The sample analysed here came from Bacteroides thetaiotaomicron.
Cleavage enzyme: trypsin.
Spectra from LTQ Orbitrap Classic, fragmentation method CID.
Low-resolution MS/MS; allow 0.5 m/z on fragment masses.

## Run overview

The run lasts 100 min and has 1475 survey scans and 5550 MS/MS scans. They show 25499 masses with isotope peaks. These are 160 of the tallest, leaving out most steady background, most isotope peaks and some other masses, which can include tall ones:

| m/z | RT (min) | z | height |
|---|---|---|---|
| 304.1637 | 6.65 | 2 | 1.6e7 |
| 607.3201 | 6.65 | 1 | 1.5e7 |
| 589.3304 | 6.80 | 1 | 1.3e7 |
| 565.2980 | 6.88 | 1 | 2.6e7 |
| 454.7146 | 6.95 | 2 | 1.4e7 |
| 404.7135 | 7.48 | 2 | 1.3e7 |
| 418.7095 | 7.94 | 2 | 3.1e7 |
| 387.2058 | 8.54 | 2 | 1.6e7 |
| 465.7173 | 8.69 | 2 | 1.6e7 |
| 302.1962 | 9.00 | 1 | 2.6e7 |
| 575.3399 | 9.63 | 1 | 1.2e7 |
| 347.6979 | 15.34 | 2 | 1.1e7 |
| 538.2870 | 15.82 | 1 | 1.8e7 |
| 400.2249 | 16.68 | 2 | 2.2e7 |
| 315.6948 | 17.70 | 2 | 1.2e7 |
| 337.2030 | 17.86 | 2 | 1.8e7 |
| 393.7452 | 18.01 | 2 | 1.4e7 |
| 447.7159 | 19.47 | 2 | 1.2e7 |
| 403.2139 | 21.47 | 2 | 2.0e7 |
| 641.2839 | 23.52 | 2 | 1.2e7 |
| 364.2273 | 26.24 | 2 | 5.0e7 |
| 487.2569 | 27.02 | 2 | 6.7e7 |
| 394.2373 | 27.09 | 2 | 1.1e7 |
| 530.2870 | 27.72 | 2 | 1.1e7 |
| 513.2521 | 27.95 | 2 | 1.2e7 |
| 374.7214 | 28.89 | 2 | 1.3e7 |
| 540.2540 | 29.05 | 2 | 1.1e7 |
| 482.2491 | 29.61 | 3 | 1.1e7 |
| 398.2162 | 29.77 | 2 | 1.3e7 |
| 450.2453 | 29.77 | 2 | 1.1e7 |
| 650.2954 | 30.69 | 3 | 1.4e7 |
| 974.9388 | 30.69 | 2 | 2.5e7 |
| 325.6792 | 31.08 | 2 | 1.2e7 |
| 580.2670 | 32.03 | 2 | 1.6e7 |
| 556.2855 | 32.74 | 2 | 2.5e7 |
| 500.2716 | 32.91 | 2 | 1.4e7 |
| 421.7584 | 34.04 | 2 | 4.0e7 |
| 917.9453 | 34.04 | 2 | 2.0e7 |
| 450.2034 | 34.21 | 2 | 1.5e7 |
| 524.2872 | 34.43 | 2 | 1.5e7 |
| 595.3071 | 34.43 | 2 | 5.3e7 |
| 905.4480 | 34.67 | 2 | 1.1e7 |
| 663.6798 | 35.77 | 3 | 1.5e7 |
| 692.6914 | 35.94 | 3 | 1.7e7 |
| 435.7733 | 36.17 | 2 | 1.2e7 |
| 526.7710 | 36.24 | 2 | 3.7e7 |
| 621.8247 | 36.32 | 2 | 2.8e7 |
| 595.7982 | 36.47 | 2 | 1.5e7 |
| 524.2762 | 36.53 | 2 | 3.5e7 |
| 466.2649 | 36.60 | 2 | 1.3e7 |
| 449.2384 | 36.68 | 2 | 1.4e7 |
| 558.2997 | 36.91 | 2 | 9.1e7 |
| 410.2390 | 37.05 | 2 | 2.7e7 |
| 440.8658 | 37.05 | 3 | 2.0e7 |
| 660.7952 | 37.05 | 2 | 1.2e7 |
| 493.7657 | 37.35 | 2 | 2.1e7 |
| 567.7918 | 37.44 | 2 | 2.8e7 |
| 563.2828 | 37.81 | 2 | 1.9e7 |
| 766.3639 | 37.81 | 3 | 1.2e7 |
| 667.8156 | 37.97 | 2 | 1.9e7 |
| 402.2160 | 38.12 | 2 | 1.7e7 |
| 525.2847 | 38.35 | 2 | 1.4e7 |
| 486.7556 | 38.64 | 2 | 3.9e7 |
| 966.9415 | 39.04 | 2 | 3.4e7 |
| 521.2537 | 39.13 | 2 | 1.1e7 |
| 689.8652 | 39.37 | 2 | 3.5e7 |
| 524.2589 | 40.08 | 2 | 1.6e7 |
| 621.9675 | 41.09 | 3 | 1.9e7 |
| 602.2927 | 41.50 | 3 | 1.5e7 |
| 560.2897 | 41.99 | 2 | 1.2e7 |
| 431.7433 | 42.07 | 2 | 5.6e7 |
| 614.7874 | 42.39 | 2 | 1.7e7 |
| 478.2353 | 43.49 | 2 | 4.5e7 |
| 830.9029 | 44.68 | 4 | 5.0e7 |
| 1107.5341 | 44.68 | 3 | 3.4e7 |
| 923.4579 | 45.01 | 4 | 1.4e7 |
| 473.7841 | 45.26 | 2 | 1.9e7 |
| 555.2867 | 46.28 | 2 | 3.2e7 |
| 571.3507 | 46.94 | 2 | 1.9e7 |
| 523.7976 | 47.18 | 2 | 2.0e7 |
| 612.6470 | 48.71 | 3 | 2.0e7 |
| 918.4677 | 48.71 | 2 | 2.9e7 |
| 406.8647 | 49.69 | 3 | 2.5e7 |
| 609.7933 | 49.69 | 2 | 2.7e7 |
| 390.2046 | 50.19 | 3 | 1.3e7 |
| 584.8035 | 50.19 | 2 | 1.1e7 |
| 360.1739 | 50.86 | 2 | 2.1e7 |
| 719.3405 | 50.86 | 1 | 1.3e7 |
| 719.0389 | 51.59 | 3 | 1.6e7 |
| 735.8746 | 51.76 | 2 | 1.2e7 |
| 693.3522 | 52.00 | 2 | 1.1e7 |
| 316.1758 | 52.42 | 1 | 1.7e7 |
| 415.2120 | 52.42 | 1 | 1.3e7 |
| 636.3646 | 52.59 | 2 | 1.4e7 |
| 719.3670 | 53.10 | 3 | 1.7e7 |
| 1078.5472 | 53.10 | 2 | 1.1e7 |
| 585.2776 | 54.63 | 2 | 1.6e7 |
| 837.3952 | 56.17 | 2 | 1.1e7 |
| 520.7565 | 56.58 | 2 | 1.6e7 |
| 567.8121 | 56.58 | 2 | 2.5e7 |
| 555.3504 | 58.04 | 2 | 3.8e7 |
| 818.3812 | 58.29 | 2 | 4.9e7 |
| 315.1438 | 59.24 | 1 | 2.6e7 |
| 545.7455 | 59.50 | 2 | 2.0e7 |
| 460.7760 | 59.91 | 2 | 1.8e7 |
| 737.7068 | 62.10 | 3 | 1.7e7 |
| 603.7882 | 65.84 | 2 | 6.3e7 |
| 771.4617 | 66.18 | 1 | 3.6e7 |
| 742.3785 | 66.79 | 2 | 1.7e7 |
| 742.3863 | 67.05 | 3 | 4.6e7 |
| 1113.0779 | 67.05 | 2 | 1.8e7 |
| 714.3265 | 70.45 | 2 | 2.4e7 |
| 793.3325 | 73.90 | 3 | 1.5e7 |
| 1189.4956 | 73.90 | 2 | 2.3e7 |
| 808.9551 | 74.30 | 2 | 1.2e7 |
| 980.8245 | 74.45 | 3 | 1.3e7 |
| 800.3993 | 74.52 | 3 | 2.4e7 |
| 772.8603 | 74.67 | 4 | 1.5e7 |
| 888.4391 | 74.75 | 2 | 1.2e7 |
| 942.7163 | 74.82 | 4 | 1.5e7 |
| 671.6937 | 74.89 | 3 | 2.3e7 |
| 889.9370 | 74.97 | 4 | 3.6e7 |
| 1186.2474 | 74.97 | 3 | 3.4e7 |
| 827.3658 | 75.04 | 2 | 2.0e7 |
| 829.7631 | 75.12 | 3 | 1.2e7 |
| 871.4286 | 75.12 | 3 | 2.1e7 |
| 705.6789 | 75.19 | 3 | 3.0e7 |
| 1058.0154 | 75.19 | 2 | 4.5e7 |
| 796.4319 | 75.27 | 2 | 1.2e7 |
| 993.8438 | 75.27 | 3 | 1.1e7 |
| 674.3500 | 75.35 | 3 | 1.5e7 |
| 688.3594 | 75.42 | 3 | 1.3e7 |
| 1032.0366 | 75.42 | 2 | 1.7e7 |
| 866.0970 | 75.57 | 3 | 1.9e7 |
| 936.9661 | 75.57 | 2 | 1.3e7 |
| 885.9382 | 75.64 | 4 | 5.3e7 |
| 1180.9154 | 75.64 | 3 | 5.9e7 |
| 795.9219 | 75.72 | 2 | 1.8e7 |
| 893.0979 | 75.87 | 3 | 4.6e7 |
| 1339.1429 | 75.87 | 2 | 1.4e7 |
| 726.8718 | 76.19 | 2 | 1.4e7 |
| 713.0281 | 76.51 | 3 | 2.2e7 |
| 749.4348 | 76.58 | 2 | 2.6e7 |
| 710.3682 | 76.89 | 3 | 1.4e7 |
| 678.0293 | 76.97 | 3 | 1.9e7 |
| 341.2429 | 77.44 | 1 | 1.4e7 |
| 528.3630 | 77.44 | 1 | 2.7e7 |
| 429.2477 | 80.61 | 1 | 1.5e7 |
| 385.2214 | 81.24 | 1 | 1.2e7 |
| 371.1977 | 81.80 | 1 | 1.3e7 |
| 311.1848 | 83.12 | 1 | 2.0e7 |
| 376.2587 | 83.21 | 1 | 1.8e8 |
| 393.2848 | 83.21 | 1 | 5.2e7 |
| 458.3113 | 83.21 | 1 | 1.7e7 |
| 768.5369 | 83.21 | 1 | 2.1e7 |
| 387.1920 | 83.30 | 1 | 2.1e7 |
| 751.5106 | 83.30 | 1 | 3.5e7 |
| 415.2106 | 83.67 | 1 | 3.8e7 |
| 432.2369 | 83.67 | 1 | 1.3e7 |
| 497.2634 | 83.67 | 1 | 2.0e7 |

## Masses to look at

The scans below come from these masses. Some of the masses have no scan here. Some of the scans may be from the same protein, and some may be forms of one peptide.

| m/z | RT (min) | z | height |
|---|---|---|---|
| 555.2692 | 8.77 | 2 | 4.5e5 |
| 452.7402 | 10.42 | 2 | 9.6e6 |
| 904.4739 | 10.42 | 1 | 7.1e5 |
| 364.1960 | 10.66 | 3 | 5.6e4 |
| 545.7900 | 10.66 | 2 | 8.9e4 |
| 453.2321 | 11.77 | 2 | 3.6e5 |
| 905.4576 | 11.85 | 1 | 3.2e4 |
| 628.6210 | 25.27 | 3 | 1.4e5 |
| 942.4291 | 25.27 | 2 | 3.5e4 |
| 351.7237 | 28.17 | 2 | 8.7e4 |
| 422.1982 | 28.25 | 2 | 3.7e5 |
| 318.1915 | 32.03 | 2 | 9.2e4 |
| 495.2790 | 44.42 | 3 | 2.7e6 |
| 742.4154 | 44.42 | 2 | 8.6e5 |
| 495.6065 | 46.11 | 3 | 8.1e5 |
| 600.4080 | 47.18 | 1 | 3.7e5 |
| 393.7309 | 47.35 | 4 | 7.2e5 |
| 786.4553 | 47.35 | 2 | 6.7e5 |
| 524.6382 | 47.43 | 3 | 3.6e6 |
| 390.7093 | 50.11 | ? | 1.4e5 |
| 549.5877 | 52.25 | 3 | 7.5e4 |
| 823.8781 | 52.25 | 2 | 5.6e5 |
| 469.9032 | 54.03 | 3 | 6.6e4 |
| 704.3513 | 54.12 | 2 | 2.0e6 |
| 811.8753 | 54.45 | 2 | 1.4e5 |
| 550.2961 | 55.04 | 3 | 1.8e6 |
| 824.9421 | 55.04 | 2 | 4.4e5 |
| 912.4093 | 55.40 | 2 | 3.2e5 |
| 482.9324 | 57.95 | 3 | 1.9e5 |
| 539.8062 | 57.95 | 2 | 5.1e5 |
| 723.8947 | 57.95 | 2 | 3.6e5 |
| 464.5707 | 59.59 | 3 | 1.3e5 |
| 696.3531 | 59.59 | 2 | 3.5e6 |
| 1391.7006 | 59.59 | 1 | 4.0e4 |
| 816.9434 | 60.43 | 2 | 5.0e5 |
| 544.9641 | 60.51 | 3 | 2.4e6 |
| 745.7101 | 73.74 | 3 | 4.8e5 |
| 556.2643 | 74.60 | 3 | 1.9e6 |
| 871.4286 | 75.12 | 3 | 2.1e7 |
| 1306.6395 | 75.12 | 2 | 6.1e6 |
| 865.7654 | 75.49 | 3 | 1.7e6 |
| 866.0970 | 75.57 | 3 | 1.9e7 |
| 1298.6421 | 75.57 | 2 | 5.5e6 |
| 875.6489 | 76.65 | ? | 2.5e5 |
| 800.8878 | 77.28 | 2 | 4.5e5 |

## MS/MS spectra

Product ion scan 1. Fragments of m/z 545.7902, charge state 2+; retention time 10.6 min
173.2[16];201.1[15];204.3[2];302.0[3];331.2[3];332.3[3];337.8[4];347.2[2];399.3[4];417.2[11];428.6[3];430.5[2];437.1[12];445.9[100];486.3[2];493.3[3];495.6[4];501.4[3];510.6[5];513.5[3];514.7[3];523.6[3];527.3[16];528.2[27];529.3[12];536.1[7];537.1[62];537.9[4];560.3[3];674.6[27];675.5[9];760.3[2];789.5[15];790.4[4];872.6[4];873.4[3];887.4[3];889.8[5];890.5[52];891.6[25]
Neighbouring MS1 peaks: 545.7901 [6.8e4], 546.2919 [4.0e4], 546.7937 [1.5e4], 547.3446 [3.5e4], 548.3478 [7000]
Rank 1: TVTN[Deamidated]NDLKGK
ID confidence: 95%
Identified fragments: 204.3 y2; 332.3 y3; 560.3 y5; 674.6 y6; 337.8 y6^2; 789.5 y7; 890.5 y8; 445.9 y8^2; 201.1 b2; 302.0 b3; 417.2 b4; 887.4 b8; 872.6 y8-18; 399.3 b4-18; 173.2 a2; 537.1 parent-18^2; 675.5 y6 M+1; 790.4 y7 M+1; 891.6 y8 M+1

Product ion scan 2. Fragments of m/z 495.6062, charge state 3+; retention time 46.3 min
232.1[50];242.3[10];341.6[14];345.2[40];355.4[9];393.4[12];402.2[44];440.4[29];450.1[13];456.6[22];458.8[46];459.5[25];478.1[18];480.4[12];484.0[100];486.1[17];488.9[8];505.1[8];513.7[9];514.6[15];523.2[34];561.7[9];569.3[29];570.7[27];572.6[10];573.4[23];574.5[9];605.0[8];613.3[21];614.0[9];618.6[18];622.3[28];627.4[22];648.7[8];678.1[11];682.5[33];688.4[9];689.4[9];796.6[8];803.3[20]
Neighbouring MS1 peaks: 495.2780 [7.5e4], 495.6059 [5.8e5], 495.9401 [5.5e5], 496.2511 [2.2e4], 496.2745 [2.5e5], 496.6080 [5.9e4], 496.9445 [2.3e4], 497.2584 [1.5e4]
Rank 1: IKVVELN[Deamidated]DNNIGR
ID confidence: 45%
Could also be: IKVVELNDN[Deamidated]NIGR, 40%; IKVVELNDNN[Deamidated]IGR, 5%
Localization is not certain.
Identified fragments (top candidate): 232.1 y2; 345.2 y3; 573.4 y5; 688.4 y6; 803.3 y7; 402.2 y7^2; 458.8 y8^2; 523.2 y9^2; 622.3 y11^2; 242.3 b2; 440.4 b4; 569.3 b5; 682.5 b6; 513.7 b9^2; 627.4 b11^2; 618.6 b11-18^2; 574.5 y5 M+1

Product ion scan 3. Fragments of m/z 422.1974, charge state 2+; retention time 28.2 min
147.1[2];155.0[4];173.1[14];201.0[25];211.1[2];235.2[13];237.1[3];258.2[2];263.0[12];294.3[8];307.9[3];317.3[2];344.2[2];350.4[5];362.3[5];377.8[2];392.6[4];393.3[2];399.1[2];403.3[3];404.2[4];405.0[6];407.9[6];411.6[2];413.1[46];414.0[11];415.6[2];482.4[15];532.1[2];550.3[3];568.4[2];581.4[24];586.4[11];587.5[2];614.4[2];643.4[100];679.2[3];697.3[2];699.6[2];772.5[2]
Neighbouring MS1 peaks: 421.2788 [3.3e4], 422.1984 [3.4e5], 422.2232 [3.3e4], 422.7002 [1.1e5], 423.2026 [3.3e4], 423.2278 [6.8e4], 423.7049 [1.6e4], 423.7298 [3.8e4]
Rank 1: AEGYEFK
ID confidence: 80%
Identified fragments: 147.1 y1; 294.3 y2; 586.4 y4; 643.4 y5; 772.5 y6; 201.0 b2; 258.2 b3; 550.3 b5; 697.3 b6; 568.4 y4-18; 403.3 b4-18; 173.1 a2; 413.1 parent-18^2; 587.5 y4 M+1

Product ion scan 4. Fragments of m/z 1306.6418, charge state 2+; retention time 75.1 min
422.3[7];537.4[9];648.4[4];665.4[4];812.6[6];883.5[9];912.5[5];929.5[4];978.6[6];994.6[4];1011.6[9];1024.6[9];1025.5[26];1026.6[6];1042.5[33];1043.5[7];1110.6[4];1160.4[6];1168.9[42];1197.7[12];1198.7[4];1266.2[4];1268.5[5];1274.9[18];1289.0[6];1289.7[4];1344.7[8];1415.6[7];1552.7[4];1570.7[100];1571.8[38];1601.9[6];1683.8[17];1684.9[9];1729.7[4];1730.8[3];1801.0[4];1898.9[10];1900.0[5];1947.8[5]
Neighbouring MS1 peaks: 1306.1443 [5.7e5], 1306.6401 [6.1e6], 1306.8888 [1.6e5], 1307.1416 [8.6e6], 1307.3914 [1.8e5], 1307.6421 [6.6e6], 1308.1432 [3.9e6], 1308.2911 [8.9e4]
Rank 1: M[Oxidation]EPILNSQLPEFSVQAFQN[Deamidated]GAFK
ID confidence: 95%
Identified fragments: 422.3 y4; 537.4 y5; 665.4 y6; 812.6 y7; 883.5 y8; 1011.6 y9; 1110.6 y10; 1197.7 y11; 1344.7 y12; 1570.7 y14; 1683.8 y15; 1898.9 y17; 1168.9 y21^2; 929.5 b8; 1042.5 b9; 1268.5 b11; 1415.6 b12; 1601.9 b14; 1729.7 b15; 1801.0 b16; 1947.8 b17; 648.4 y6-17; 994.6 y9-17; 1552.7 y14-18; 912.5 b8-17; 1024.6 b9-18; 1025.5 b9-17; 1026.6 b9-17 M+1; 1043.5 b9 M+1; 1198.7 y11 M+1; 1571.8 y14 M+1; 1684.9 y15 M+1; 1730.8 b15 M+1; 1900.0 y17 M+1

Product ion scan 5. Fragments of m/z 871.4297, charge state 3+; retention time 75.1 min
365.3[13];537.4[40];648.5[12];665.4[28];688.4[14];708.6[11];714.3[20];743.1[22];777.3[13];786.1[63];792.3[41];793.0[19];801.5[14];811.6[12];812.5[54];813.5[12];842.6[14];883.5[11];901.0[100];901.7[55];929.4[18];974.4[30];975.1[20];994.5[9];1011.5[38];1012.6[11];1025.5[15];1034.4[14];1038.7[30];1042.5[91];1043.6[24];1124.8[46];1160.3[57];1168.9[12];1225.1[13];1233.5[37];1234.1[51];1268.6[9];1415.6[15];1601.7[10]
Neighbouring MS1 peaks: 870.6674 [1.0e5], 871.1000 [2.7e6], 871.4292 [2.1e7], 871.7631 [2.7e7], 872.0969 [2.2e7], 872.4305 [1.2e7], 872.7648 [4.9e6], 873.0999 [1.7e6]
Same neutral mass as scan 4, at another charge and at about the same time. Shared peaks include scan 4's b12, b14, y5, y6, y7, y8, y9 and y21^2.
Rank 1: M[Oxidation]EPILNSQLPEFSVQAFQN[Deamidated]GAFK
ID confidence: 90%
Identified fragments: 365.3 y3; 537.4 y5; 665.4 y6; 812.5 y7; 883.5 y8; 1011.5 y9; 786.1 y14^2; 842.6 y15^2; 1168.9 y21^2; 714.3 b6; 929.4 b8; 1042.5 b9; 1268.6 b11; 1415.6 b12; 708.6 b12^2; 1601.7 b14; 901.0 b16^2; 974.4 b17^2; 1038.7 b18^2; 1124.8 b20^2; 1160.3 b21^2; 648.5 y6-17; 994.5 y9-17; 1025.5 b9-17; 743.1 b13-18^2; 792.3 b14-18^2; 777.3 y14-18^2 or y14-17^2; 801.5 b7 or b14^2; 1233.5 y22^2 or b22^2; 813.5 y7 M+1; 1012.6 y9 M+1; 1043.6 b9 M+1

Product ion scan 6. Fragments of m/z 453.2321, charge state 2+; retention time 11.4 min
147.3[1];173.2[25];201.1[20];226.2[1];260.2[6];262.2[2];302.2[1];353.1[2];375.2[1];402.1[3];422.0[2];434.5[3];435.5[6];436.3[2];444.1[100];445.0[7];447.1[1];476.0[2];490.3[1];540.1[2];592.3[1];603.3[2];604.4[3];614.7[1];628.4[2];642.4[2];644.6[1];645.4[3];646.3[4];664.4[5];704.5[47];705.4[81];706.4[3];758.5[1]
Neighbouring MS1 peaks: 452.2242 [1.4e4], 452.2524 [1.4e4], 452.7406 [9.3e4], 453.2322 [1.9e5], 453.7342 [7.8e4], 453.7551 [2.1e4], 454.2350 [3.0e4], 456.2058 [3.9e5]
Against scan 1, this peptide measures about 185.12 Da lighter. Shared peaks include that scan's b2. Moved by the same mass: scan 1's y5 to 375.2 (y3 here), y7 to 604.4 (y5 here), y8 to 705.4 (y6 here).
Rank 1: TVTNN[Deamidated]DLK
ID confidence: 85%
Could also be: TVTN[Deamidated]NDLK, 15%
Localization is not certain.
Identified fragments (top candidate): 260.2 y2; 375.2 y3; 604.4 y5; 705.4 y6; 201.1 b2; 646.3 b6; 173.2 a2; 444.1 parent-18^2; 706.4 y6 M+1

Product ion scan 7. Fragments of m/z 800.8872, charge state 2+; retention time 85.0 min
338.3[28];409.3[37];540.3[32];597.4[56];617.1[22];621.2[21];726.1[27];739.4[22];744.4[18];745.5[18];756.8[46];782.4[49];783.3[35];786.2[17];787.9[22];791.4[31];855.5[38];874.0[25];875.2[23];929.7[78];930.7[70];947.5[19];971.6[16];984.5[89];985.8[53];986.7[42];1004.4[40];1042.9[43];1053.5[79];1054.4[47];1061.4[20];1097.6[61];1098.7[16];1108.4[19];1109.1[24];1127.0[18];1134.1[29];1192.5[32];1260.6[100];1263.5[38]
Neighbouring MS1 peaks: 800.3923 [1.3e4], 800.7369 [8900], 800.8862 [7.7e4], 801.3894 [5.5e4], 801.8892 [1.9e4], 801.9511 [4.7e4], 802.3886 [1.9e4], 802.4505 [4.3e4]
Rank 1: ALGVYIEEEGMAYR
ID confidence: 99%
Identified fragments: 338.3 y2; 409.3 y3; 540.3 y4; 597.4 y5; 855.5 y7; 984.5 y8; 1097.6 y9; 1260.6 y10; 1004.4 b9; 1098.7 y9 M+1

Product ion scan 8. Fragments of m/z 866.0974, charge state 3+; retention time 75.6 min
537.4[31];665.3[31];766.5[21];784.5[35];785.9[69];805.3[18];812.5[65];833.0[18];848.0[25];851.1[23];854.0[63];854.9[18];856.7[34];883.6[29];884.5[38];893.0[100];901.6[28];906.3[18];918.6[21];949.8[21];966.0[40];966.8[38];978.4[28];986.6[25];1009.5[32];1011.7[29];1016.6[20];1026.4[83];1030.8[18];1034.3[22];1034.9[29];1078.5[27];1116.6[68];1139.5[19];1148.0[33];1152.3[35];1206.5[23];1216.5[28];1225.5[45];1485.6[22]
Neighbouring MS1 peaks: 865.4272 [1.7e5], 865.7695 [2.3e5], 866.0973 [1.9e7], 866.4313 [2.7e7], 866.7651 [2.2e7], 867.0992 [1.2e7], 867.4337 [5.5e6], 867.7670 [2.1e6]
Compared with scan 5, the neutral mass is about 16.00 Da lighter. The peaks in common include scan 5's y5, y6, y7, y8, y9 and y14^2. Shifted by that mass, divided by the ion's charge: that scan's b16^2 to 893.0, b18^2 to 1030.8, b20^2 to 1116.6, b21^2 to 1152.3.
Rank 1: MEPILNSQLPEFSVQAFQN[Deamidated]GAFK
ID confidence: 85%
Identified fragments: 537.4 y5; 665.3 y6; 812.5 y7; 883.6 y8; 1011.7 y9; 785.9 y14^2; 949.8 y17^2; 893.0 b16^2; 1030.8 b18^2; 1116.6 b20^2; 1152.3 b21^2; 1225.5 b22^2; 784.5 b14-18^2

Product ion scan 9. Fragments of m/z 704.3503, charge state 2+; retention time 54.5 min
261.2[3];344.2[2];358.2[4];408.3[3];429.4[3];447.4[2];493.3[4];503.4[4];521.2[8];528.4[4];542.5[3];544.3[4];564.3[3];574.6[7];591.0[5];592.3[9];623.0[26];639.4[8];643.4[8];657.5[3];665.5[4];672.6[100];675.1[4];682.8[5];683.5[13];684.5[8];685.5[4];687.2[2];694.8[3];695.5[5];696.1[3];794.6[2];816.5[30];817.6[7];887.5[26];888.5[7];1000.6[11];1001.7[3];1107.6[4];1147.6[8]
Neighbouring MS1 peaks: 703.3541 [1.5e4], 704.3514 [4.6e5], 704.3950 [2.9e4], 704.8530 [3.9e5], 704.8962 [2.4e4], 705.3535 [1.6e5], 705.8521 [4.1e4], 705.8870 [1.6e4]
Rank 1: YPM[Oxidation]LADPTGALSR
ID confidence: 99%
Identified fragments: 816.5 y8; 887.5 y9; 1000.6 y10; 1147.6 y11; 623.0 y12^2; 261.2 b2; 408.3 b3; 521.2 b4; 592.3 b5; 358.2 y3-17; 429.4 y4-17; 683.5 y7-18; 493.3 a4; 564.3 a5; 695.5 parent-18^2; 817.6 y8 M+1; 888.5 y9 M+1; 1001.7 y10 M+1

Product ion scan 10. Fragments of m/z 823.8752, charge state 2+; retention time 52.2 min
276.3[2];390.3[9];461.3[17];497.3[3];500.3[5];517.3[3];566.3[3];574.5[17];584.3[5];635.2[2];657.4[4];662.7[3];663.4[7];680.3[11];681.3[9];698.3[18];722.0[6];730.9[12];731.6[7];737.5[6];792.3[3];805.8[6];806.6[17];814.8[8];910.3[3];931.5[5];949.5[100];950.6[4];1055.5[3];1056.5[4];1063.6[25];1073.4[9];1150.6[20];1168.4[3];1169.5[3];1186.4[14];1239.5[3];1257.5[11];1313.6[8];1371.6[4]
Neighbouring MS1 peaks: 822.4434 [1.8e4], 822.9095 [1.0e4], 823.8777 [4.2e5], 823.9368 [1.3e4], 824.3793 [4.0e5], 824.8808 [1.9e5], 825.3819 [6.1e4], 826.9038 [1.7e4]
Rank 1: GFEYSNPDYLANTR
ID confidence: 99%
Identified fragments: 276.3 y2; 390.3 y3; 461.3 y4; 574.5 y5; 737.5 y6; 949.5 y8; 1063.6 y9; 1150.6 y10; 1313.6 y11; 657.4 y11^2; 722.0 y12^2; 497.3 b4; 584.3 b5; 698.3 b6; 1073.4 b9; 1186.4 b10; 1257.5 b11; 1371.6 b12; 931.5 y8-18; 566.3 b5-18; 680.3 b6-18; 1055.5 b9-18; 1056.5 b9-17; 1168.4 b10-18; 1169.5 b10-17; 1239.5 b11-18; 950.6 y8 M+1

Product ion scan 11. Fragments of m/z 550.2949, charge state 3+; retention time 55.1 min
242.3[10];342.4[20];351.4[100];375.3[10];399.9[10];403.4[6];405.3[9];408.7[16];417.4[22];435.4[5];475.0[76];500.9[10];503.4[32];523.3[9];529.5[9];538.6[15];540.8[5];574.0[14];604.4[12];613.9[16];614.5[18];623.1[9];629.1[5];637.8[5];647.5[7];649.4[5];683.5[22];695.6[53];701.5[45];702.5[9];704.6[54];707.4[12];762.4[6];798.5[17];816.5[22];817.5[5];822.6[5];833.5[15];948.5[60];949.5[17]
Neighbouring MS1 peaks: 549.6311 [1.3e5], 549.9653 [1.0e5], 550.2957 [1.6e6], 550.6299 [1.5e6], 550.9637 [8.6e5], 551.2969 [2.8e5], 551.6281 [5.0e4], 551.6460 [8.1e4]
Against scan 9, this peptide measures about 241.18 Da heavier. Shared peaks include that scan's y8 and y12^2. Shifted by that mass: that scan's b3 to 649.4 (b5 here), b4 to 762.4 (b6 here), b5 to 833.5 (b7 here).
Rank 1: IKYPM[Oxidation]LADPTGALSR
ID confidence: 99%
Identified fragments: 375.3 y3; 503.4 y5; 604.4 y6; 701.5 y7; 351.4 y7^2; 816.5 y8; 500.9 y10^2; 623.1 y12^2; 704.6 y13^2; 242.3 b2; 405.3 b3; 649.4 b5; 762.4 b6; 833.5 b7; 417.4 b7^2; 948.5 b8; 475.0 b8^2; 523.3 b9^2; 574.0 b10^2; 637.8 b12^2; 683.5 y7-18; 342.4 y7-18^2; 798.5 y8-18; 399.9 y8-18^2; 435.4 y9-18^2; 613.9 y12-18^2; 695.6 y13-18^2; 629.1 b12-18^2; 702.5 y7 M+1; 817.5 y8 M+1; 949.5 b8 M+1

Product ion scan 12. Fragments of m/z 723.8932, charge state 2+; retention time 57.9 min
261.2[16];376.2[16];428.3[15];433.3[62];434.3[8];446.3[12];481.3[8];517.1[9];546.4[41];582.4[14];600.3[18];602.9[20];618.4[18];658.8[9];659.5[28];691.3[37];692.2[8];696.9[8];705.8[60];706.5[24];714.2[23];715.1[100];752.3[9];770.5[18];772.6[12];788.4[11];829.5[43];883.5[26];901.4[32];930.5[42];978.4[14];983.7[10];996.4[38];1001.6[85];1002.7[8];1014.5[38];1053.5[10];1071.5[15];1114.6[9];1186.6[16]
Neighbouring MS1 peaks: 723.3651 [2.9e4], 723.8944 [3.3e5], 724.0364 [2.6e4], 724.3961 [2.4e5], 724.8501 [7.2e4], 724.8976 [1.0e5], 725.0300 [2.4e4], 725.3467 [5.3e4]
Rank 1: SGSTIATGLLLGDNK
ID confidence: 99%
Identified fragments: 261.2 y2; 376.2 y3; 433.3 y4; 546.4 y5; 659.5 y6; 772.6 y7; 829.5 y8; 930.5 y9; 1001.6 y10; 1114.6 y11; 446.3 b5; 517.1 b6; 618.4 b7; 788.4 b9; 901.4 b10; 1014.5 b11; 1071.5 b12; 1186.6 b13; 428.3 b5-18; 600.3 b7-18; 770.5 b9-18; 883.5 b10-18; 1053.5 b12-18; 715.1 parent-18^2; 434.3 y4 M+1; 1002.7 y10 M+1

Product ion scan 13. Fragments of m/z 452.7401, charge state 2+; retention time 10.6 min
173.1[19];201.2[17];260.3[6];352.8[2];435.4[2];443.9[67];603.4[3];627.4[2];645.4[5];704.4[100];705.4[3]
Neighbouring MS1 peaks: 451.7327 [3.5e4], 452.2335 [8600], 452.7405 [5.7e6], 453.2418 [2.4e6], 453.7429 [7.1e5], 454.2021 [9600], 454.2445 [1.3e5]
Against scan 1, the neutral mass is about 186.10 Da lighter. Shared peaks include scan 1's b2. Moved by the same mass: that scan's y7 to 603.4 (y5 here), y8 to 704.4 (y6 here).
Rank 1: TVTNNDLK
ID confidence: 90%
Identified fragments: 260.3 y2; 603.4 y5; 704.4 y6; 201.2 b2; 645.4 b6; 627.4 b6-18; 173.1 a2; 443.9 parent-18^2; 705.4 y6 M+1

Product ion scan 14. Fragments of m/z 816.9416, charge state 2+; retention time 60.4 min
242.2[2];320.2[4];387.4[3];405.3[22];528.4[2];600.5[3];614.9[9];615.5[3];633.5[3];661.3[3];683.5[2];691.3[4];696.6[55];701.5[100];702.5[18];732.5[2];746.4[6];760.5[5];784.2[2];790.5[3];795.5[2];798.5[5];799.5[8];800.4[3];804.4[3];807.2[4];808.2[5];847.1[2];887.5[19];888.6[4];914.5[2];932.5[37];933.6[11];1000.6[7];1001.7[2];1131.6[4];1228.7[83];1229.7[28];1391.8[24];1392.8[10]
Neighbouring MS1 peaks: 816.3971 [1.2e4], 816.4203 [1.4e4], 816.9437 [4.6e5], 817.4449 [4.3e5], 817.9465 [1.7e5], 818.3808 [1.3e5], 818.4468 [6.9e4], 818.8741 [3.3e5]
Compared with scan 11, this peptide measures about 15.99 Da lighter. The peaks in common include that scan's b2, b3 and y7. Moved by the same mass, divided by the ion's charge: that scan's b5 to 633.5, b6 to 746.4, b8 to 932.5, y12^2 to 614.9, y13^2 to 696.6.
Rank 1: IKYPMLADPTGALSR
ID confidence: 99%
Identified fragments: 701.5 y7; 887.5 y9; 1000.6 y10; 1131.6 y11; 1228.7 y12; 614.9 y12^2; 1391.8 y13; 696.6 y13^2; 760.5 y14^2; 242.2 b2; 405.3 b3; 633.5 b5; 746.4 b6; 932.5 b8; 683.5 y7-18; 798.5 y8-18; 387.4 b3-18; 615.5 b5-18; 914.5 b8-18; 808.2 parent-18^2; 702.5 y7 M+1; 888.6 y9 M+1; 933.6 b8 M+1; 1001.7 y10 M+1; 1229.7 y12 M+1; 1392.8 y13 M+1

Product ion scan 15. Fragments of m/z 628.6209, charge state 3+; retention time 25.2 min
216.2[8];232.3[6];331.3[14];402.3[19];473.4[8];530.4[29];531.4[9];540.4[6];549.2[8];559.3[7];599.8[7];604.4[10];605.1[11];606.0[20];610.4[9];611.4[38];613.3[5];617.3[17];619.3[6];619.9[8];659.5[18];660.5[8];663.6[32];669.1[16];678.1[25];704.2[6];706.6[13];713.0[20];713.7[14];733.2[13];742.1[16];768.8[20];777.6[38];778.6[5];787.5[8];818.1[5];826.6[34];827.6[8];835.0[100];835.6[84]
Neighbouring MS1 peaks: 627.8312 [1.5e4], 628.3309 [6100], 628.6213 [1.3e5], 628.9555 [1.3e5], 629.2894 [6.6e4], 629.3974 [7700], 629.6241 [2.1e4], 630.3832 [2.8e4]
Rank 1: SQDEVDNHATQEGAAVGR
ID confidence: 99%
Identified fragments: 232.3 y2; 331.3 y3; 402.3 y4; 473.4 y5; 530.4 y6; 659.5 y7; 787.5 y8; 606.0 y12^2; 663.6 y13^2; 713.0 y14^2; 835.0 y16^2; 599.8 y17^3; 216.2 b2; 559.3 b5; 613.3 b11^2; 678.1 b12^2; 706.6 b13^2; 742.1 b14^2; 604.4 b11-18^2; 669.1 b12-18^2; 818.1 b16-18^2; 777.6 y15^2 or b15^2; 660.5 y7 M+1

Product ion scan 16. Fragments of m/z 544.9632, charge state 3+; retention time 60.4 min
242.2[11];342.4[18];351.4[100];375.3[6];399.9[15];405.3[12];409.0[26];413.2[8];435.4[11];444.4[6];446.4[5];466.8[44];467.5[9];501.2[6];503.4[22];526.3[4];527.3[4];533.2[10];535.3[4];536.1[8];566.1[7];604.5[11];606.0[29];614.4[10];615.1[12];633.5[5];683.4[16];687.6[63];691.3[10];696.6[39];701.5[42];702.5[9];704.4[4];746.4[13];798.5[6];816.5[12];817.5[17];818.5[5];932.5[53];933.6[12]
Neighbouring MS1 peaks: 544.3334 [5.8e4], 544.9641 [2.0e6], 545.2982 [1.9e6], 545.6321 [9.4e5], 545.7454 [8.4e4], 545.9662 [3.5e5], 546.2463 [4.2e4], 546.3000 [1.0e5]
Same neutral mass as scan 14, in a different charge state and at about the same time. Shared peaks include scan 14's b2, b3, b5, b6, b8, y7, y12^2 and y13^2.
Rank 1: IKYPMLADPTGALSR
ID confidence: 99%
Identified fragments: 375.3 y3; 446.4 y4; 503.4 y5; 604.5 y6; 701.5 y7; 351.4 y7^2; 816.5 y8; 409.0 y8^2; 444.4 y9^2; 615.1 y12^2; 696.6 y13^2; 242.2 b2; 405.3 b3; 633.5 b5; 746.4 b6; 817.5 b7; 932.5 b8; 466.8 b8^2; 683.4 y7-18; 342.4 y7-18^2; 798.5 y8-18; 399.9 y8-18^2; 435.4 y9-18^2; 606.0 y12-18^2; 687.6 y13-18^2; 702.5 y7 M+1; 818.5 b7 M+1; 933.6 b8 M+1

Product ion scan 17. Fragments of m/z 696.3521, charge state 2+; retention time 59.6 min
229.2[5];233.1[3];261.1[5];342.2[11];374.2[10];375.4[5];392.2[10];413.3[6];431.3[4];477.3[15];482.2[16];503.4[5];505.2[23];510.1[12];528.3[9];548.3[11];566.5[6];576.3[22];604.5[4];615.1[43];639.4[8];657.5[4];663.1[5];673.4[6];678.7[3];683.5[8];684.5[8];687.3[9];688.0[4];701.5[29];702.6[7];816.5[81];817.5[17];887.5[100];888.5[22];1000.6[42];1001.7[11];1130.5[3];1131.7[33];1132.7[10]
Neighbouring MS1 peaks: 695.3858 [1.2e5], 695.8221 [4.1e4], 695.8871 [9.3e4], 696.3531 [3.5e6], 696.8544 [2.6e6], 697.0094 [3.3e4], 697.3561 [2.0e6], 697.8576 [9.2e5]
Compared with scan 9, this peptide measures about 16.00 Da lighter. Shared peaks include that scan's b2, y8, y9 and y10. Shifted by that mass, divided by the ion's charge: that scan's b3 to 392.2, b4 to 505.2, b5 to 576.3, y11 to 1131.7, y12^2 to 615.1.
Rank 1: YPMLADPTGALSR
ID confidence: 99%
Identified fragments: 503.4 y5; 604.5 y6; 701.5 y7; 816.5 y8; 887.5 y9; 1000.6 y10; 1131.7 y11; 566.5 y11^2; 615.1 y12^2; 261.1 b2; 392.2 b3; 505.2 b4; 576.3 b5; 1130.5 b11; 683.5 y7-18; 374.2 b3-18; 673.4 b6-18; 233.1 a2; 477.3 a4; 548.3 a5; 687.3 parent-18^2; 702.6 y7 M+1; 817.5 y8 M+1; 888.5 y9 M+1; 1001.7 y10 M+1; 1132.7 y11 M+1

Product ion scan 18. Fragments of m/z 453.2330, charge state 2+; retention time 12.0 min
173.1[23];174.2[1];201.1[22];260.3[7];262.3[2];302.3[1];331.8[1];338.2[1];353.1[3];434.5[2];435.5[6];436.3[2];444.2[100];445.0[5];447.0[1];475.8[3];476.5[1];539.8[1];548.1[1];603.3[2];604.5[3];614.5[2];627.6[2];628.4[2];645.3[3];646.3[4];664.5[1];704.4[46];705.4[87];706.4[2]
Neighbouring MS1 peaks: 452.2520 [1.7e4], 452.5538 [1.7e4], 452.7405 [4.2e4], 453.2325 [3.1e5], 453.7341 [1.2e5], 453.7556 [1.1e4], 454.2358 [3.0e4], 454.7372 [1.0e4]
Rank 1: TVTN[Deamidated]NDLK
ID confidence: 20%
Could also be: TVTNN[Deamidated]DLK, 20%
Localization is not certain.
Identified fragments (top candidate): 260.3 y2; 604.5 y5; 705.4 y6; 353.1 y6^2; 201.1 b2; 646.3 b6; 628.4 b6-18; 173.1 a2; 444.2 parent-18^2; 706.4 y6 M+1

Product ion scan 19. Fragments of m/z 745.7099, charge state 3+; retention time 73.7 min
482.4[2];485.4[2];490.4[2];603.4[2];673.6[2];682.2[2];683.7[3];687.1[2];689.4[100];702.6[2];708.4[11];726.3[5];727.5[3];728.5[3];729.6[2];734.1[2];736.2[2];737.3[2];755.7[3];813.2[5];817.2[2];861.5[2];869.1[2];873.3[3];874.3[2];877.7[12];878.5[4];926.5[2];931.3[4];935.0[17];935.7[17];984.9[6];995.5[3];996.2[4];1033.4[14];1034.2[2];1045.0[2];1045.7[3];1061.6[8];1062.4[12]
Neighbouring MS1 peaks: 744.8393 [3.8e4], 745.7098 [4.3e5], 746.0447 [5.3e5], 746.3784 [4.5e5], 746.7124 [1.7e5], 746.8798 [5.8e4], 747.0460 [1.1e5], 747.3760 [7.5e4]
Rank 1: IGPVDEDFKEGGLQFIDEVK
ID confidence: 99%
Identified fragments: 490.4 y4; 603.4 y5; 755.7 y13^2; 813.2 y14^2; 877.7 y15^2; 935.0 y16^2; 1033.4 y18^2; 689.4 y18^3; 1061.6 y19^2; 726.3 b7; 817.2 b15^2; 995.5 b18^2; 1045.0 b19^2; 708.4 b7-18 or y19^3

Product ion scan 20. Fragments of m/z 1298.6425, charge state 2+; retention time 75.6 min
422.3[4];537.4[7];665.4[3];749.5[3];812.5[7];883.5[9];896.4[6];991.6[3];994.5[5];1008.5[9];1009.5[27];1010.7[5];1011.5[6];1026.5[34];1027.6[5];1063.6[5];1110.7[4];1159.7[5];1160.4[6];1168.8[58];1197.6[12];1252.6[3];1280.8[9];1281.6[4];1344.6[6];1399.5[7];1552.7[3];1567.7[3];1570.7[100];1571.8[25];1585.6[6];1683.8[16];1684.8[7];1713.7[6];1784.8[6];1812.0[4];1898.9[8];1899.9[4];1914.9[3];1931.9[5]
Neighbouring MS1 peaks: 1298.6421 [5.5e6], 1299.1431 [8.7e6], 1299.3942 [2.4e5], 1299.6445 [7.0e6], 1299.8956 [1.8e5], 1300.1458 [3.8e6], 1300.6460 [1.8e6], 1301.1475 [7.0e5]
Same neutral mass as scan 8, in a different charge state and at about the same time. The peaks in common include scan 8's y5, y6, y7, y8 and y9.
Rank 1: MEPILNSQLPEFSVQAFQN[Deamidated]GAFK
ID confidence: 95%
Identified fragments: 422.3 y4; 537.4 y5; 665.4 y6; 812.5 y7; 883.5 y8; 1011.5 y9; 1110.7 y10; 1197.6 y11; 1344.6 y12; 1570.7 y14; 1683.8 y15; 1812.0 y16; 1898.9 y17; 1063.6 y19^2; 1168.8 y21^2; 1026.5 b9; 1252.6 b11; 1399.5 b12; 1585.6 b14; 1713.7 b15; 1784.8 b16; 1931.9 b17; 994.5 y9-17; 1552.7 y14-18; 1159.7 y21-18^2; 896.4 b8-17; 1008.5 b9-18; 1009.5 b9-17; 1567.7 b14-18; 1914.9 b17-17; 1010.7 b9-17 M+1; 1027.6 b9 M+1; 1571.8 y14 M+1; 1684.8 y15 M+1; 1899.9 y17 M+1

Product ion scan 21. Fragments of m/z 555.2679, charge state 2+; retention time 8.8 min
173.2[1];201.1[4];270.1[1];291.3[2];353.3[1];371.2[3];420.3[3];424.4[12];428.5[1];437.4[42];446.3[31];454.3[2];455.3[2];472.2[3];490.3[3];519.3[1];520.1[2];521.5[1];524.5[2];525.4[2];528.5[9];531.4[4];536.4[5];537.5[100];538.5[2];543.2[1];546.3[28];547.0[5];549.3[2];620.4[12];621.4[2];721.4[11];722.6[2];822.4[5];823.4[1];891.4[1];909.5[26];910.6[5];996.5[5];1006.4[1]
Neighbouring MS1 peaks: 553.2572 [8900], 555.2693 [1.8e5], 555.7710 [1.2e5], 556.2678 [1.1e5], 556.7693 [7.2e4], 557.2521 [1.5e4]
Rank 1: LSSTTAEEGSK
ID confidence: 99%
Identified fragments: 291.3 y3; 420.3 y4; 620.4 y6; 721.4 y7; 822.4 y8; 909.5 y9; 996.5 y10; 201.1 b2; 490.3 b5; 531.4 y5-18; 446.3 y9-18^2; 371.2 b4-18; 472.2 b5-18; 173.2 a2; 546.3 parent-18^2; 621.4 y6 M+1; 722.6 y7 M+1; 823.4 y8 M+1; 910.6 y9 M+1

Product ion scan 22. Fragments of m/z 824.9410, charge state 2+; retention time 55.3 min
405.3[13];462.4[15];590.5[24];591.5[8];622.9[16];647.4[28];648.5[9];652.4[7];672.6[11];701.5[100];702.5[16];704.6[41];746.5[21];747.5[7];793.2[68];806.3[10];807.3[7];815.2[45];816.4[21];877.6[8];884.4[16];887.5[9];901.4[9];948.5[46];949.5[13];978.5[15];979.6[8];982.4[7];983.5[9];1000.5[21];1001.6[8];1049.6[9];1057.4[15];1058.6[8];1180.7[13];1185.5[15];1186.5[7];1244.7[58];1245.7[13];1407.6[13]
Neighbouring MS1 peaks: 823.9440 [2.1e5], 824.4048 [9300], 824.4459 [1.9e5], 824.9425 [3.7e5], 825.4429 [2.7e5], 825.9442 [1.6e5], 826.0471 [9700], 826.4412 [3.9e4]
Same neutral mass as scan 11, in a different charge state and at about the same time. Recurring here: scan 11's b3, b8, y7, y12^2 and y13^2.
Rank 1: IKYPM[Oxidation]LADPTGALSR
ID confidence: 90%
Identified fragments: 701.5 y7; 887.5 y9; 1000.5 y10; 1244.7 y12; 622.9 y12^2; 1407.6 y13; 704.6 y13^2; 405.3 b3; 948.5 b8; 982.4 y10-18; 983.5 y10-17; 1185.5 b11-18; 702.5 y7 M+1; 949.5 b8 M+1; 1001.6 y10 M+1; 1245.7 y12 M+1

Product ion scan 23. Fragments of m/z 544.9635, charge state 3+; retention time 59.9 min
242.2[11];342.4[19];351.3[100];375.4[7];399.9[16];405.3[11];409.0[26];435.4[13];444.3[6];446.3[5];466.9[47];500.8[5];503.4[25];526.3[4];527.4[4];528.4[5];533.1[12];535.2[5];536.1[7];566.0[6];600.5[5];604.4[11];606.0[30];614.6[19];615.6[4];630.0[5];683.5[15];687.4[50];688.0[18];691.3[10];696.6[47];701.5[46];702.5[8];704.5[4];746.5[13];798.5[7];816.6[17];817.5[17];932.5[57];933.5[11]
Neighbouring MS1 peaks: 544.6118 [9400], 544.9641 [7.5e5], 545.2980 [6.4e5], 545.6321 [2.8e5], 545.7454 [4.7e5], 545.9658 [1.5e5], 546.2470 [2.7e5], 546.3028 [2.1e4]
Same neutral mass as scan 14, in a different charge state and at about the same time. Shared peaks include that scan's b2, b3, b6, b8, y7 and y13^2.
Rank 1: IKYPMLADPTGALSR
ID confidence: 99%
Identified fragments: 375.4 y3; 446.3 y4; 503.4 y5; 604.4 y6; 701.5 y7; 351.3 y7^2; 816.6 y8; 409.0 y8^2; 444.3 y9^2; 500.8 y10^2; 696.6 y13^2; 242.2 b2; 405.3 b3; 746.5 b6; 932.5 b8; 466.9 b8^2; 566.0 b10^2; 630.0 b12^2; 342.4 y7-18^2; 798.5 y8-18; 399.9 y8-18^2; 435.4 y9-18^2; 606.0 y12-18^2; 687.4 y13-18^2; 702.5 y7 M+1; 933.5 b8 M+1

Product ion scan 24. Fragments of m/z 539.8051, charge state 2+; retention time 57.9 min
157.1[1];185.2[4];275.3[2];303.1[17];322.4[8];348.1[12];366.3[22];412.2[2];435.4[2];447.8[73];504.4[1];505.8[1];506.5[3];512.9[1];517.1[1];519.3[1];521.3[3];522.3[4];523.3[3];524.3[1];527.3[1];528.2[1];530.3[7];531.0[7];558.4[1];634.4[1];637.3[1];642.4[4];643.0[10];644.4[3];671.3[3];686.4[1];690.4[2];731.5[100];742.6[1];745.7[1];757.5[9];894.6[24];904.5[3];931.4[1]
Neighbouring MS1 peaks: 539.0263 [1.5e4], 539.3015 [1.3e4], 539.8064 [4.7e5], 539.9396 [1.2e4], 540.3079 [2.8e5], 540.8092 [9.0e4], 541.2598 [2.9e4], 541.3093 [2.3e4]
Rank 1: ALYPQAIFR
ID confidence: 99%
Identified fragments: 322.4 y2; 435.4 y3; 506.5 y4; 731.5 y6; 366.3 y6^2; 894.6 y7; 447.8 y7^2; 185.2 b2; 348.1 b3; 644.4 b6; 757.5 b7; 904.5 b8; 531.0 parent-18^2

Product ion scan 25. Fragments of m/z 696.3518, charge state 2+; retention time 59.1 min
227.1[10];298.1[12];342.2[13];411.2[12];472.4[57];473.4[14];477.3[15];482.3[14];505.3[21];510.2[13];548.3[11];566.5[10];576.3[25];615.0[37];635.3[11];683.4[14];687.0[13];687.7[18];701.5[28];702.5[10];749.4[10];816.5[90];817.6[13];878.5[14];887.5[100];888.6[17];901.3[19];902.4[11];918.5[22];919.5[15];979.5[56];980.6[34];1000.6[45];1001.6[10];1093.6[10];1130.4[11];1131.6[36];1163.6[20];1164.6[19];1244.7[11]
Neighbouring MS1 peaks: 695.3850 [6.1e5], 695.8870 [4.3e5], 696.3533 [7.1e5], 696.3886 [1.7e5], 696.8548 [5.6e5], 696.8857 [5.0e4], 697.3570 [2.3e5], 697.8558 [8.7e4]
The same precursor as scan 17. Recurring here: scan 17's b11, y7, y8, y9, y10, y11, y11^2 and y12^2.
Rank 1: YPMLADPTGALSR
ID confidence: 99%
Identified fragments: 701.5 y7; 816.5 y8; 887.5 y9; 1000.6 y10; 1131.6 y11; 566.5 y11^2; 615.0 y12^2; 505.3 b4; 576.3 b5; 1130.4 b11; 683.4 y7-18; 342.2 y7-18^2; 477.3 a4; 548.3 a5; 918.5 a9; 687.7 parent-18^2; 702.5 y7 M+1; 817.6 y8 M+1; 888.6 y9 M+1; 1001.6 y10 M+1

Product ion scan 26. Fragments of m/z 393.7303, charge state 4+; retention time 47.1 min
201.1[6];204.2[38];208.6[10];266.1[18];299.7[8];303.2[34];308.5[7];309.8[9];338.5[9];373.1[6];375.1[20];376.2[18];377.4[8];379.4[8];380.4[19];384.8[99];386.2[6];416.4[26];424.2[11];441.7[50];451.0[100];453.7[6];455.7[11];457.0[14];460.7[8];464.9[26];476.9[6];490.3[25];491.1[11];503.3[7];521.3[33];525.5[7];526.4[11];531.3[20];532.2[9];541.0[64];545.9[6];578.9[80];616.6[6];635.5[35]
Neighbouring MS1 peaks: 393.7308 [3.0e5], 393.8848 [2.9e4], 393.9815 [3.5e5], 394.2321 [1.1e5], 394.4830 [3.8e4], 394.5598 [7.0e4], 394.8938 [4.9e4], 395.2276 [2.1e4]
Rank 1: KGESTLKPSIDLVGK
ID confidence: 99%
Identified fragments: 204.2 y2; 303.2 y3; 416.4 y4; 208.6 y4^2; 531.3 y5; 503.3 b5; 464.9 b9^2; 521.3 b10^2; 578.9 b11^2; 635.5 b12^2; 424.2 b12^3; 455.7 b9-18^2; 532.2 y5 M+1

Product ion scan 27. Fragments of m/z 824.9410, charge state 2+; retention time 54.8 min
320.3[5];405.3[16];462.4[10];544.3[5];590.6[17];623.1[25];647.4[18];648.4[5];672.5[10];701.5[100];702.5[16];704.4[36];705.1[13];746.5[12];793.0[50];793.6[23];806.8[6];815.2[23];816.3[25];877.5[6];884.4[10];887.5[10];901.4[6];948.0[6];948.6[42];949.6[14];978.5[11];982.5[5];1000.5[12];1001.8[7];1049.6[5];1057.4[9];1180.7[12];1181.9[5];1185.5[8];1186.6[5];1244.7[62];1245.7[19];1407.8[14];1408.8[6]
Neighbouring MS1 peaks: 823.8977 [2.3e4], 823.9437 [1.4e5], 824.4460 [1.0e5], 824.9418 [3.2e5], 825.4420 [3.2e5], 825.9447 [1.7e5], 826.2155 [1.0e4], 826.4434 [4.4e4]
Same precursor as scan 22 and at about the same time. The peaks in common include that scan's b8, y7, y9, y10, y12, y12^2, y13 and y13^2.
Rank 1: IKYPM[Oxidation]LADPTGALSR
ID confidence: 90%
Identified fragments: 701.5 y7; 887.5 y9; 1000.5 y10; 1244.7 y12; 623.1 y12^2; 1407.8 y13; 704.4 y13^2; 405.3 b3; 948.6 b8; 982.5 y10-18; 1185.5 b11-18; 702.5 y7 M+1; 949.6 b8 M+1; 1245.7 y12 M+1; 1408.8 y13 M+1

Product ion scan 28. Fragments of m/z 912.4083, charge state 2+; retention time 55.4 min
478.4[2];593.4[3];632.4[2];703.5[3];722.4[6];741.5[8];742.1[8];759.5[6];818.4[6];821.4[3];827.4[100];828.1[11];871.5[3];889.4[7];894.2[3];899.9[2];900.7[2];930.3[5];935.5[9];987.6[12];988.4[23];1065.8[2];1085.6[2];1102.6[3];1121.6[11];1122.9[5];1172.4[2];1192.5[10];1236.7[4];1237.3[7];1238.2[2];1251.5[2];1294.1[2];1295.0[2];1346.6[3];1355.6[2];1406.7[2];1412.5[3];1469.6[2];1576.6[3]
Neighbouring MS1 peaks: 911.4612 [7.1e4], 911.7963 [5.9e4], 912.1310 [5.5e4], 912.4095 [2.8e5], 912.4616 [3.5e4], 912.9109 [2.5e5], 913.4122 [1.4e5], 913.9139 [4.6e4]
Rank 1: GLPSGGYAWNVEDDDTK
ID confidence: 99%
Identified fragments: 478.4 y4; 593.4 y5; 722.4 y6; 821.4 y7; 935.5 y8; 1121.6 y9; 1192.5 y10; 1355.6 y11; 1412.5 y12; 1469.6 y13; 827.4 y15^2; 632.4 b7; 703.5 b8; 889.4 b9; 1102.6 b11; 1346.6 b13; 1576.6 b15; 818.4 y15-18^2; 871.5 b9-18; 1085.6 b11-17

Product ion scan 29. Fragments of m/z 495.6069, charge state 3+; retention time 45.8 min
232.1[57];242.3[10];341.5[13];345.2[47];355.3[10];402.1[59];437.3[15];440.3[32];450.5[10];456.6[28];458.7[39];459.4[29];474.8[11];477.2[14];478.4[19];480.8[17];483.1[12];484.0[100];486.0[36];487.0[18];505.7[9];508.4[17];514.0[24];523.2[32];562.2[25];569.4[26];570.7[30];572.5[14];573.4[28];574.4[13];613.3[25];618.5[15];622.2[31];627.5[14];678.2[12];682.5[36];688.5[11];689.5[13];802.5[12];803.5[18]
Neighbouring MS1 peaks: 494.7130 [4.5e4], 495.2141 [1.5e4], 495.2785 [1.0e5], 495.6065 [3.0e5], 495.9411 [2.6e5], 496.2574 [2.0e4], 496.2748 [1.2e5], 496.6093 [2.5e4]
Rank 1: IKVVELN[Deamidated]DNNIGR
ID confidence: 45%
Could also be: IKVVELNDN[Deamidated]NIGR, 45%; IKVVELNDNN[Deamidated]IGR, 5%
Localization is not certain.
Identified fragments (top candidate): 232.1 y2; 345.2 y3; 573.4 y5; 688.5 y6; 803.5 y7; 402.1 y7^2; 458.7 y8^2; 523.2 y9^2; 622.2 y11^2; 242.3 b2; 440.3 b4; 569.4 b5; 682.5 b6; 514.0 b9^2; 570.7 b10^2; 627.5 b11^2; 618.5 b11-18^2; 574.4 y5 M+1

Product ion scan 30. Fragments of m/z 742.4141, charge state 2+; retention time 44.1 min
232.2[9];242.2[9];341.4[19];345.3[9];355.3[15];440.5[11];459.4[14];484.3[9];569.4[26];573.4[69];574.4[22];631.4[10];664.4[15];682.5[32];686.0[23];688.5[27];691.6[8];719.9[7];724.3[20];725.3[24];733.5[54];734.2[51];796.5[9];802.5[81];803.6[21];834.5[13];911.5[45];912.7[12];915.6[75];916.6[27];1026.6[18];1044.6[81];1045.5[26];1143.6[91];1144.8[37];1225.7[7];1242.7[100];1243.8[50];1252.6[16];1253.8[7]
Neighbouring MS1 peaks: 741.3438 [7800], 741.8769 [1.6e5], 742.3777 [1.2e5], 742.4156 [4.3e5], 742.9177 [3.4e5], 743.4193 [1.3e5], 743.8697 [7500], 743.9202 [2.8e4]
Rank 1: IKVVELNDNNIGR
ID confidence: 99%
Identified fragments: 232.2 y2; 345.3 y3; 459.4 y4; 573.4 y5; 688.5 y6; 802.5 y7; 915.6 y8; 1044.6 y9; 1143.6 y10; 1242.7 y11; 686.0 y12^2; 242.2 b2; 341.4 b3; 440.5 b4; 569.4 b5; 682.5 b6; 796.5 b7; 911.5 b8; 1252.6 b11; 1026.6 y9-18; 1225.7 y11-17; 664.4 b6-18; 733.5 parent-18^2; 574.4 y5 M+1; 803.6 y7 M+1; 912.7 b8 M+1; 916.6 y8 M+1; 1045.5 y9 M+1; 1144.8 y10 M+1; 1243.8 y11 M+1; 1253.8 b11 M+1

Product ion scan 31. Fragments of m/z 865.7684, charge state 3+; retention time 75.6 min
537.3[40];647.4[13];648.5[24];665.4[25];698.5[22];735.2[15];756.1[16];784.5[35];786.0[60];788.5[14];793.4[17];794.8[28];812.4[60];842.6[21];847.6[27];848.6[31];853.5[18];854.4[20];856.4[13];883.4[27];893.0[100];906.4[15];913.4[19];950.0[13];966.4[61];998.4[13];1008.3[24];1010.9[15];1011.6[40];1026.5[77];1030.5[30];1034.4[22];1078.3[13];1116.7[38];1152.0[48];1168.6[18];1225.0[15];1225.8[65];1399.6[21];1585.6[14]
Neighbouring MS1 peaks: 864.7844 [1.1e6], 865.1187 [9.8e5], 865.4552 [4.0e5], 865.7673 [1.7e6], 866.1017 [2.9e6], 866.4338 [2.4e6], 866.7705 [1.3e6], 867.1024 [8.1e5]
Compared with scan 8, this peptide measures about 0.99 Da lighter. The peaks in common include scan 8's b16^2, b18^2 and b21^2.
Rank 1: MEPILNSQLPEFSVQAFQNGAFK
ID confidence: 90%
Identified fragments: 906.4 y16^2; 698.5 b6; 913.4 b8; 1026.5 b9; 1399.6 b12; 1585.6 b14; 893.0 b16^2; 966.4 b17^2; 1030.5 b18^2; 1152.0 b21^2; 1225.0 b22^2; 647.4 y6-17; 784.5 b14-18^2; 848.6 b15-18^2; 793.4 b14^2 or y7-18

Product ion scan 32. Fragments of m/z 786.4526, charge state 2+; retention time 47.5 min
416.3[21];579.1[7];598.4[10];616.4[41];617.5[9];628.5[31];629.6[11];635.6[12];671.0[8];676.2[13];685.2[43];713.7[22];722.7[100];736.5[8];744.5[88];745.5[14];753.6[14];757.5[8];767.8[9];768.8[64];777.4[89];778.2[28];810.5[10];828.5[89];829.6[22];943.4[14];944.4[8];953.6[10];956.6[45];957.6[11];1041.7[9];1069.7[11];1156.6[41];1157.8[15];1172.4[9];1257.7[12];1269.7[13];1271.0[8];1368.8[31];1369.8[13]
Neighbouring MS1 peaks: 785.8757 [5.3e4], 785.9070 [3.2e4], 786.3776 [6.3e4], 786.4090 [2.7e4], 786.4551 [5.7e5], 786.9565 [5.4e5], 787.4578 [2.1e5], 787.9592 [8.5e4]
Same neutral mass as scan 26, in a different charge state and at about the same time. The peaks in common include that scan's b11^2, b12^2 and y4.
Rank 1: KGESTLKPSIDLVGK
ID confidence: 99%
Identified fragments: 416.3 y4; 828.5 y8; 956.6 y9; 1069.7 y10; 1257.7 y12; 722.7 y14^2; 616.4 b6; 744.5 b7; 1041.7 b10; 1156.6 b11; 579.1 b11^2; 1269.7 b12; 635.6 b12^2; 1368.8 b13; 810.5 y8-18; 598.4 b6-18; 713.7 b14^2 or y14-18^2; 777.4 parent-18^2; 617.5 b6 M+1; 745.5 b7 M+1; 829.6 y8 M+1; 957.6 y9 M+1; 1157.8 b11 M+1

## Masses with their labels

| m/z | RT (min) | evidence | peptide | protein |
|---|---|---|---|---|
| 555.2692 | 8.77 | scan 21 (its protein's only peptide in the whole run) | LSSTTAEEGSK | susF (rests on one peptide) |
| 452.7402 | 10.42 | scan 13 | TVTNNDLK | Alkyl hydroperoxide reductase C (Q8A3Z2) |
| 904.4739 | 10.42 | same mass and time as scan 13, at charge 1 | TVTNNDLK | Alkyl hydroperoxide reductase C (Q8A3Z2) |
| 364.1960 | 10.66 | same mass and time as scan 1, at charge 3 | TVTN[Deamidated]NDLKGK | Alkyl hydroperoxide reductase C (Q8A3Z2) |
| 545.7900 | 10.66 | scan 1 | TVTN[Deamidated]NDLKGK | Alkyl hydroperoxide reductase C (Q8A3Z2) |
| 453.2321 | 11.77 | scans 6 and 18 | TVTNN[Deamidated]DLK (site uncertain) | Alkyl hydroperoxide reductase C (Q8A3Z2) |
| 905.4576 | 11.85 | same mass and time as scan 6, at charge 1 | TVTNN[Deamidated]DLK (site uncertain) | Alkyl hydroperoxide reductase C (Q8A3Z2) |
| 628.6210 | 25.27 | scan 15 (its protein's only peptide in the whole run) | SQDEVDNHATQEGAAVGR | TonB-dependent receptor (A0A415LY71) (rests on one peptide) |
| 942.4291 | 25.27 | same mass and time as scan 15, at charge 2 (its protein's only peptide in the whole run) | SQDEVDNHATQEGAAVGR | TonB-dependent receptor (A0A415LY71) (rests on one peptide) |
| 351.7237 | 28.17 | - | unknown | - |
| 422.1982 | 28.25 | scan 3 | AEGYEFK (uncertain) | Polysaccharide deacetylase (A0A174LB80), if the peptide is right |
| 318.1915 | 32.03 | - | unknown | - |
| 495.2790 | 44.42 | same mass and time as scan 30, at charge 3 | IKVVELNDNNIGR | Alkyl hydroperoxide reductase C (Q8A3Z2) |
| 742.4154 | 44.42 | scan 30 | IKVVELNDNNIGR | Alkyl hydroperoxide reductase C (Q8A3Z2) |
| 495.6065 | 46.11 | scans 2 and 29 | IKVVELN[Deamidated]DNNIGR (site uncertain) | Alkyl hydroperoxide reductase C (Q8A3Z2) |
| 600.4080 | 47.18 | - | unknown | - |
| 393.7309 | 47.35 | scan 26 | KGESTLKPSIDLVGK | Alkyl hydroperoxide reductase C (Q8A3Z2) |
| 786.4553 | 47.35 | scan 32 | KGESTLKPSIDLVGK | Alkyl hydroperoxide reductase C (Q8A3Z2) |
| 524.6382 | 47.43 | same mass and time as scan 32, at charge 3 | KGESTLKPSIDLVGK | Alkyl hydroperoxide reductase C (Q8A3Z2) |
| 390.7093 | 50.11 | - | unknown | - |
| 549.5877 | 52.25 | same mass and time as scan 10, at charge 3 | GFEYSNPDYLANTR | Polysaccharide deacetylase (A0A174LB80) |
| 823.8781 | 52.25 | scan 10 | GFEYSNPDYLANTR | Polysaccharide deacetylase (A0A174LB80) |
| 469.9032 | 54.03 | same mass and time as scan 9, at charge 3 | YPM[Oxidation]LADPTGALSR | Alkyl hydroperoxide reductase C (Q8A3Z2) |
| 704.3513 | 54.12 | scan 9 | YPM[Oxidation]LADPTGALSR | Alkyl hydroperoxide reductase C (Q8A3Z2) |
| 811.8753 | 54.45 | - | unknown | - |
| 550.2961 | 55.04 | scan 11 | IKYPM[Oxidation]LADPTGALSR | Alkyl hydroperoxide reductase C (Q8A3Z2) |
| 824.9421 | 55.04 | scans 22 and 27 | IKYPM[Oxidation]LADPTGALSR | Alkyl hydroperoxide reductase C (Q8A3Z2) |
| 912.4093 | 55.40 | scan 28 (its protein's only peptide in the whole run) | GLPSGGYAWNVEDDDTK | Putative lipoprotein (A0A174UA65) (rests on one peptide) |
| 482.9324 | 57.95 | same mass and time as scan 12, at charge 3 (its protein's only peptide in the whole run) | SGSTIATGLLLGDNK | uppP (rests on one peptide) |
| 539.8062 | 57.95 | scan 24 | ALYPQAIFR | Polysaccharide deacetylase (A0A174LB80) |
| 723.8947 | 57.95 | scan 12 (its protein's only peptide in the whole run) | SGSTIATGLLLGDNK | uppP (rests on one peptide) |
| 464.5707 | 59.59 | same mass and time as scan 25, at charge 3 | YPMLADPTGALSR | Alkyl hydroperoxide reductase C (Q8A3Z2) |
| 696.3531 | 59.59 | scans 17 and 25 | YPMLADPTGALSR | Alkyl hydroperoxide reductase C (Q8A3Z2) |
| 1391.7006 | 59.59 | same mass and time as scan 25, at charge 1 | YPMLADPTGALSR | Alkyl hydroperoxide reductase C (Q8A3Z2) |
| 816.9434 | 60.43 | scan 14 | IKYPMLADPTGALSR | Alkyl hydroperoxide reductase C (Q8A3Z2) |
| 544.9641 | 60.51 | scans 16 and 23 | IKYPMLADPTGALSR | Alkyl hydroperoxide reductase C (Q8A3Z2) |
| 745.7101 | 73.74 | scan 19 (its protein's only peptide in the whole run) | IGPVDEDFKEGGLQFIDEVK | fusA (rests on one peptide) |
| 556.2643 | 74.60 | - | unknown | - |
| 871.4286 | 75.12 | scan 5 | M[Oxidation]EPILNSQLPEFSVQAFQN[Deamidated]GAFK | Alkyl hydroperoxide reductase C (Q8A3Z2) |
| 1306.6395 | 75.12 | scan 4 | M[Oxidation]EPILNSQLPEFSVQAFQN[Deamidated]GAFK | Alkyl hydroperoxide reductase C (Q8A3Z2) |
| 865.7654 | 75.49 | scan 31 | MEPILNSQLPEFSVQAFQNGAFK | Alkyl hydroperoxide reductase C (Q8A3Z2) |
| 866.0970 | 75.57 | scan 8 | MEPILNSQLPEFSVQAFQN[Deamidated]GAFK | Alkyl hydroperoxide reductase C (Q8A3Z2) |
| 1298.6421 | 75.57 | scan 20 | MEPILNSQLPEFSVQAFQN[Deamidated]GAFK | Alkyl hydroperoxide reductase C (Q8A3Z2) |
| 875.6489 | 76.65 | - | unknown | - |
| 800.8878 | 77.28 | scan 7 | ALGVYIEEEGMAYR | Alkyl hydroperoxide reductase C (Q8A3Z2) |

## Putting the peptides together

- Scans 1, 2, 4, 5, 6, 7, 8, 9, 11, 13, 14, 16, 17, 20, 22, 23, 25, 26, 27, 29, 30, 31 and 32: 8 peptides of Alkyl hydroperoxide reductase C (BT_2812, Q8A3Z2). These scans cover residues 1-33, 93-121, 132-144 and 173-187 of its 188 residues. Scan 18 may belong here too.
- Scans 10 and 24: 2 peptides of Polysaccharide deacetylase (ERS852511_01496, A0A174LB80). These scans cover residues 12-20 and 91-104 of its 204 residues. Scan 3 may belong here too.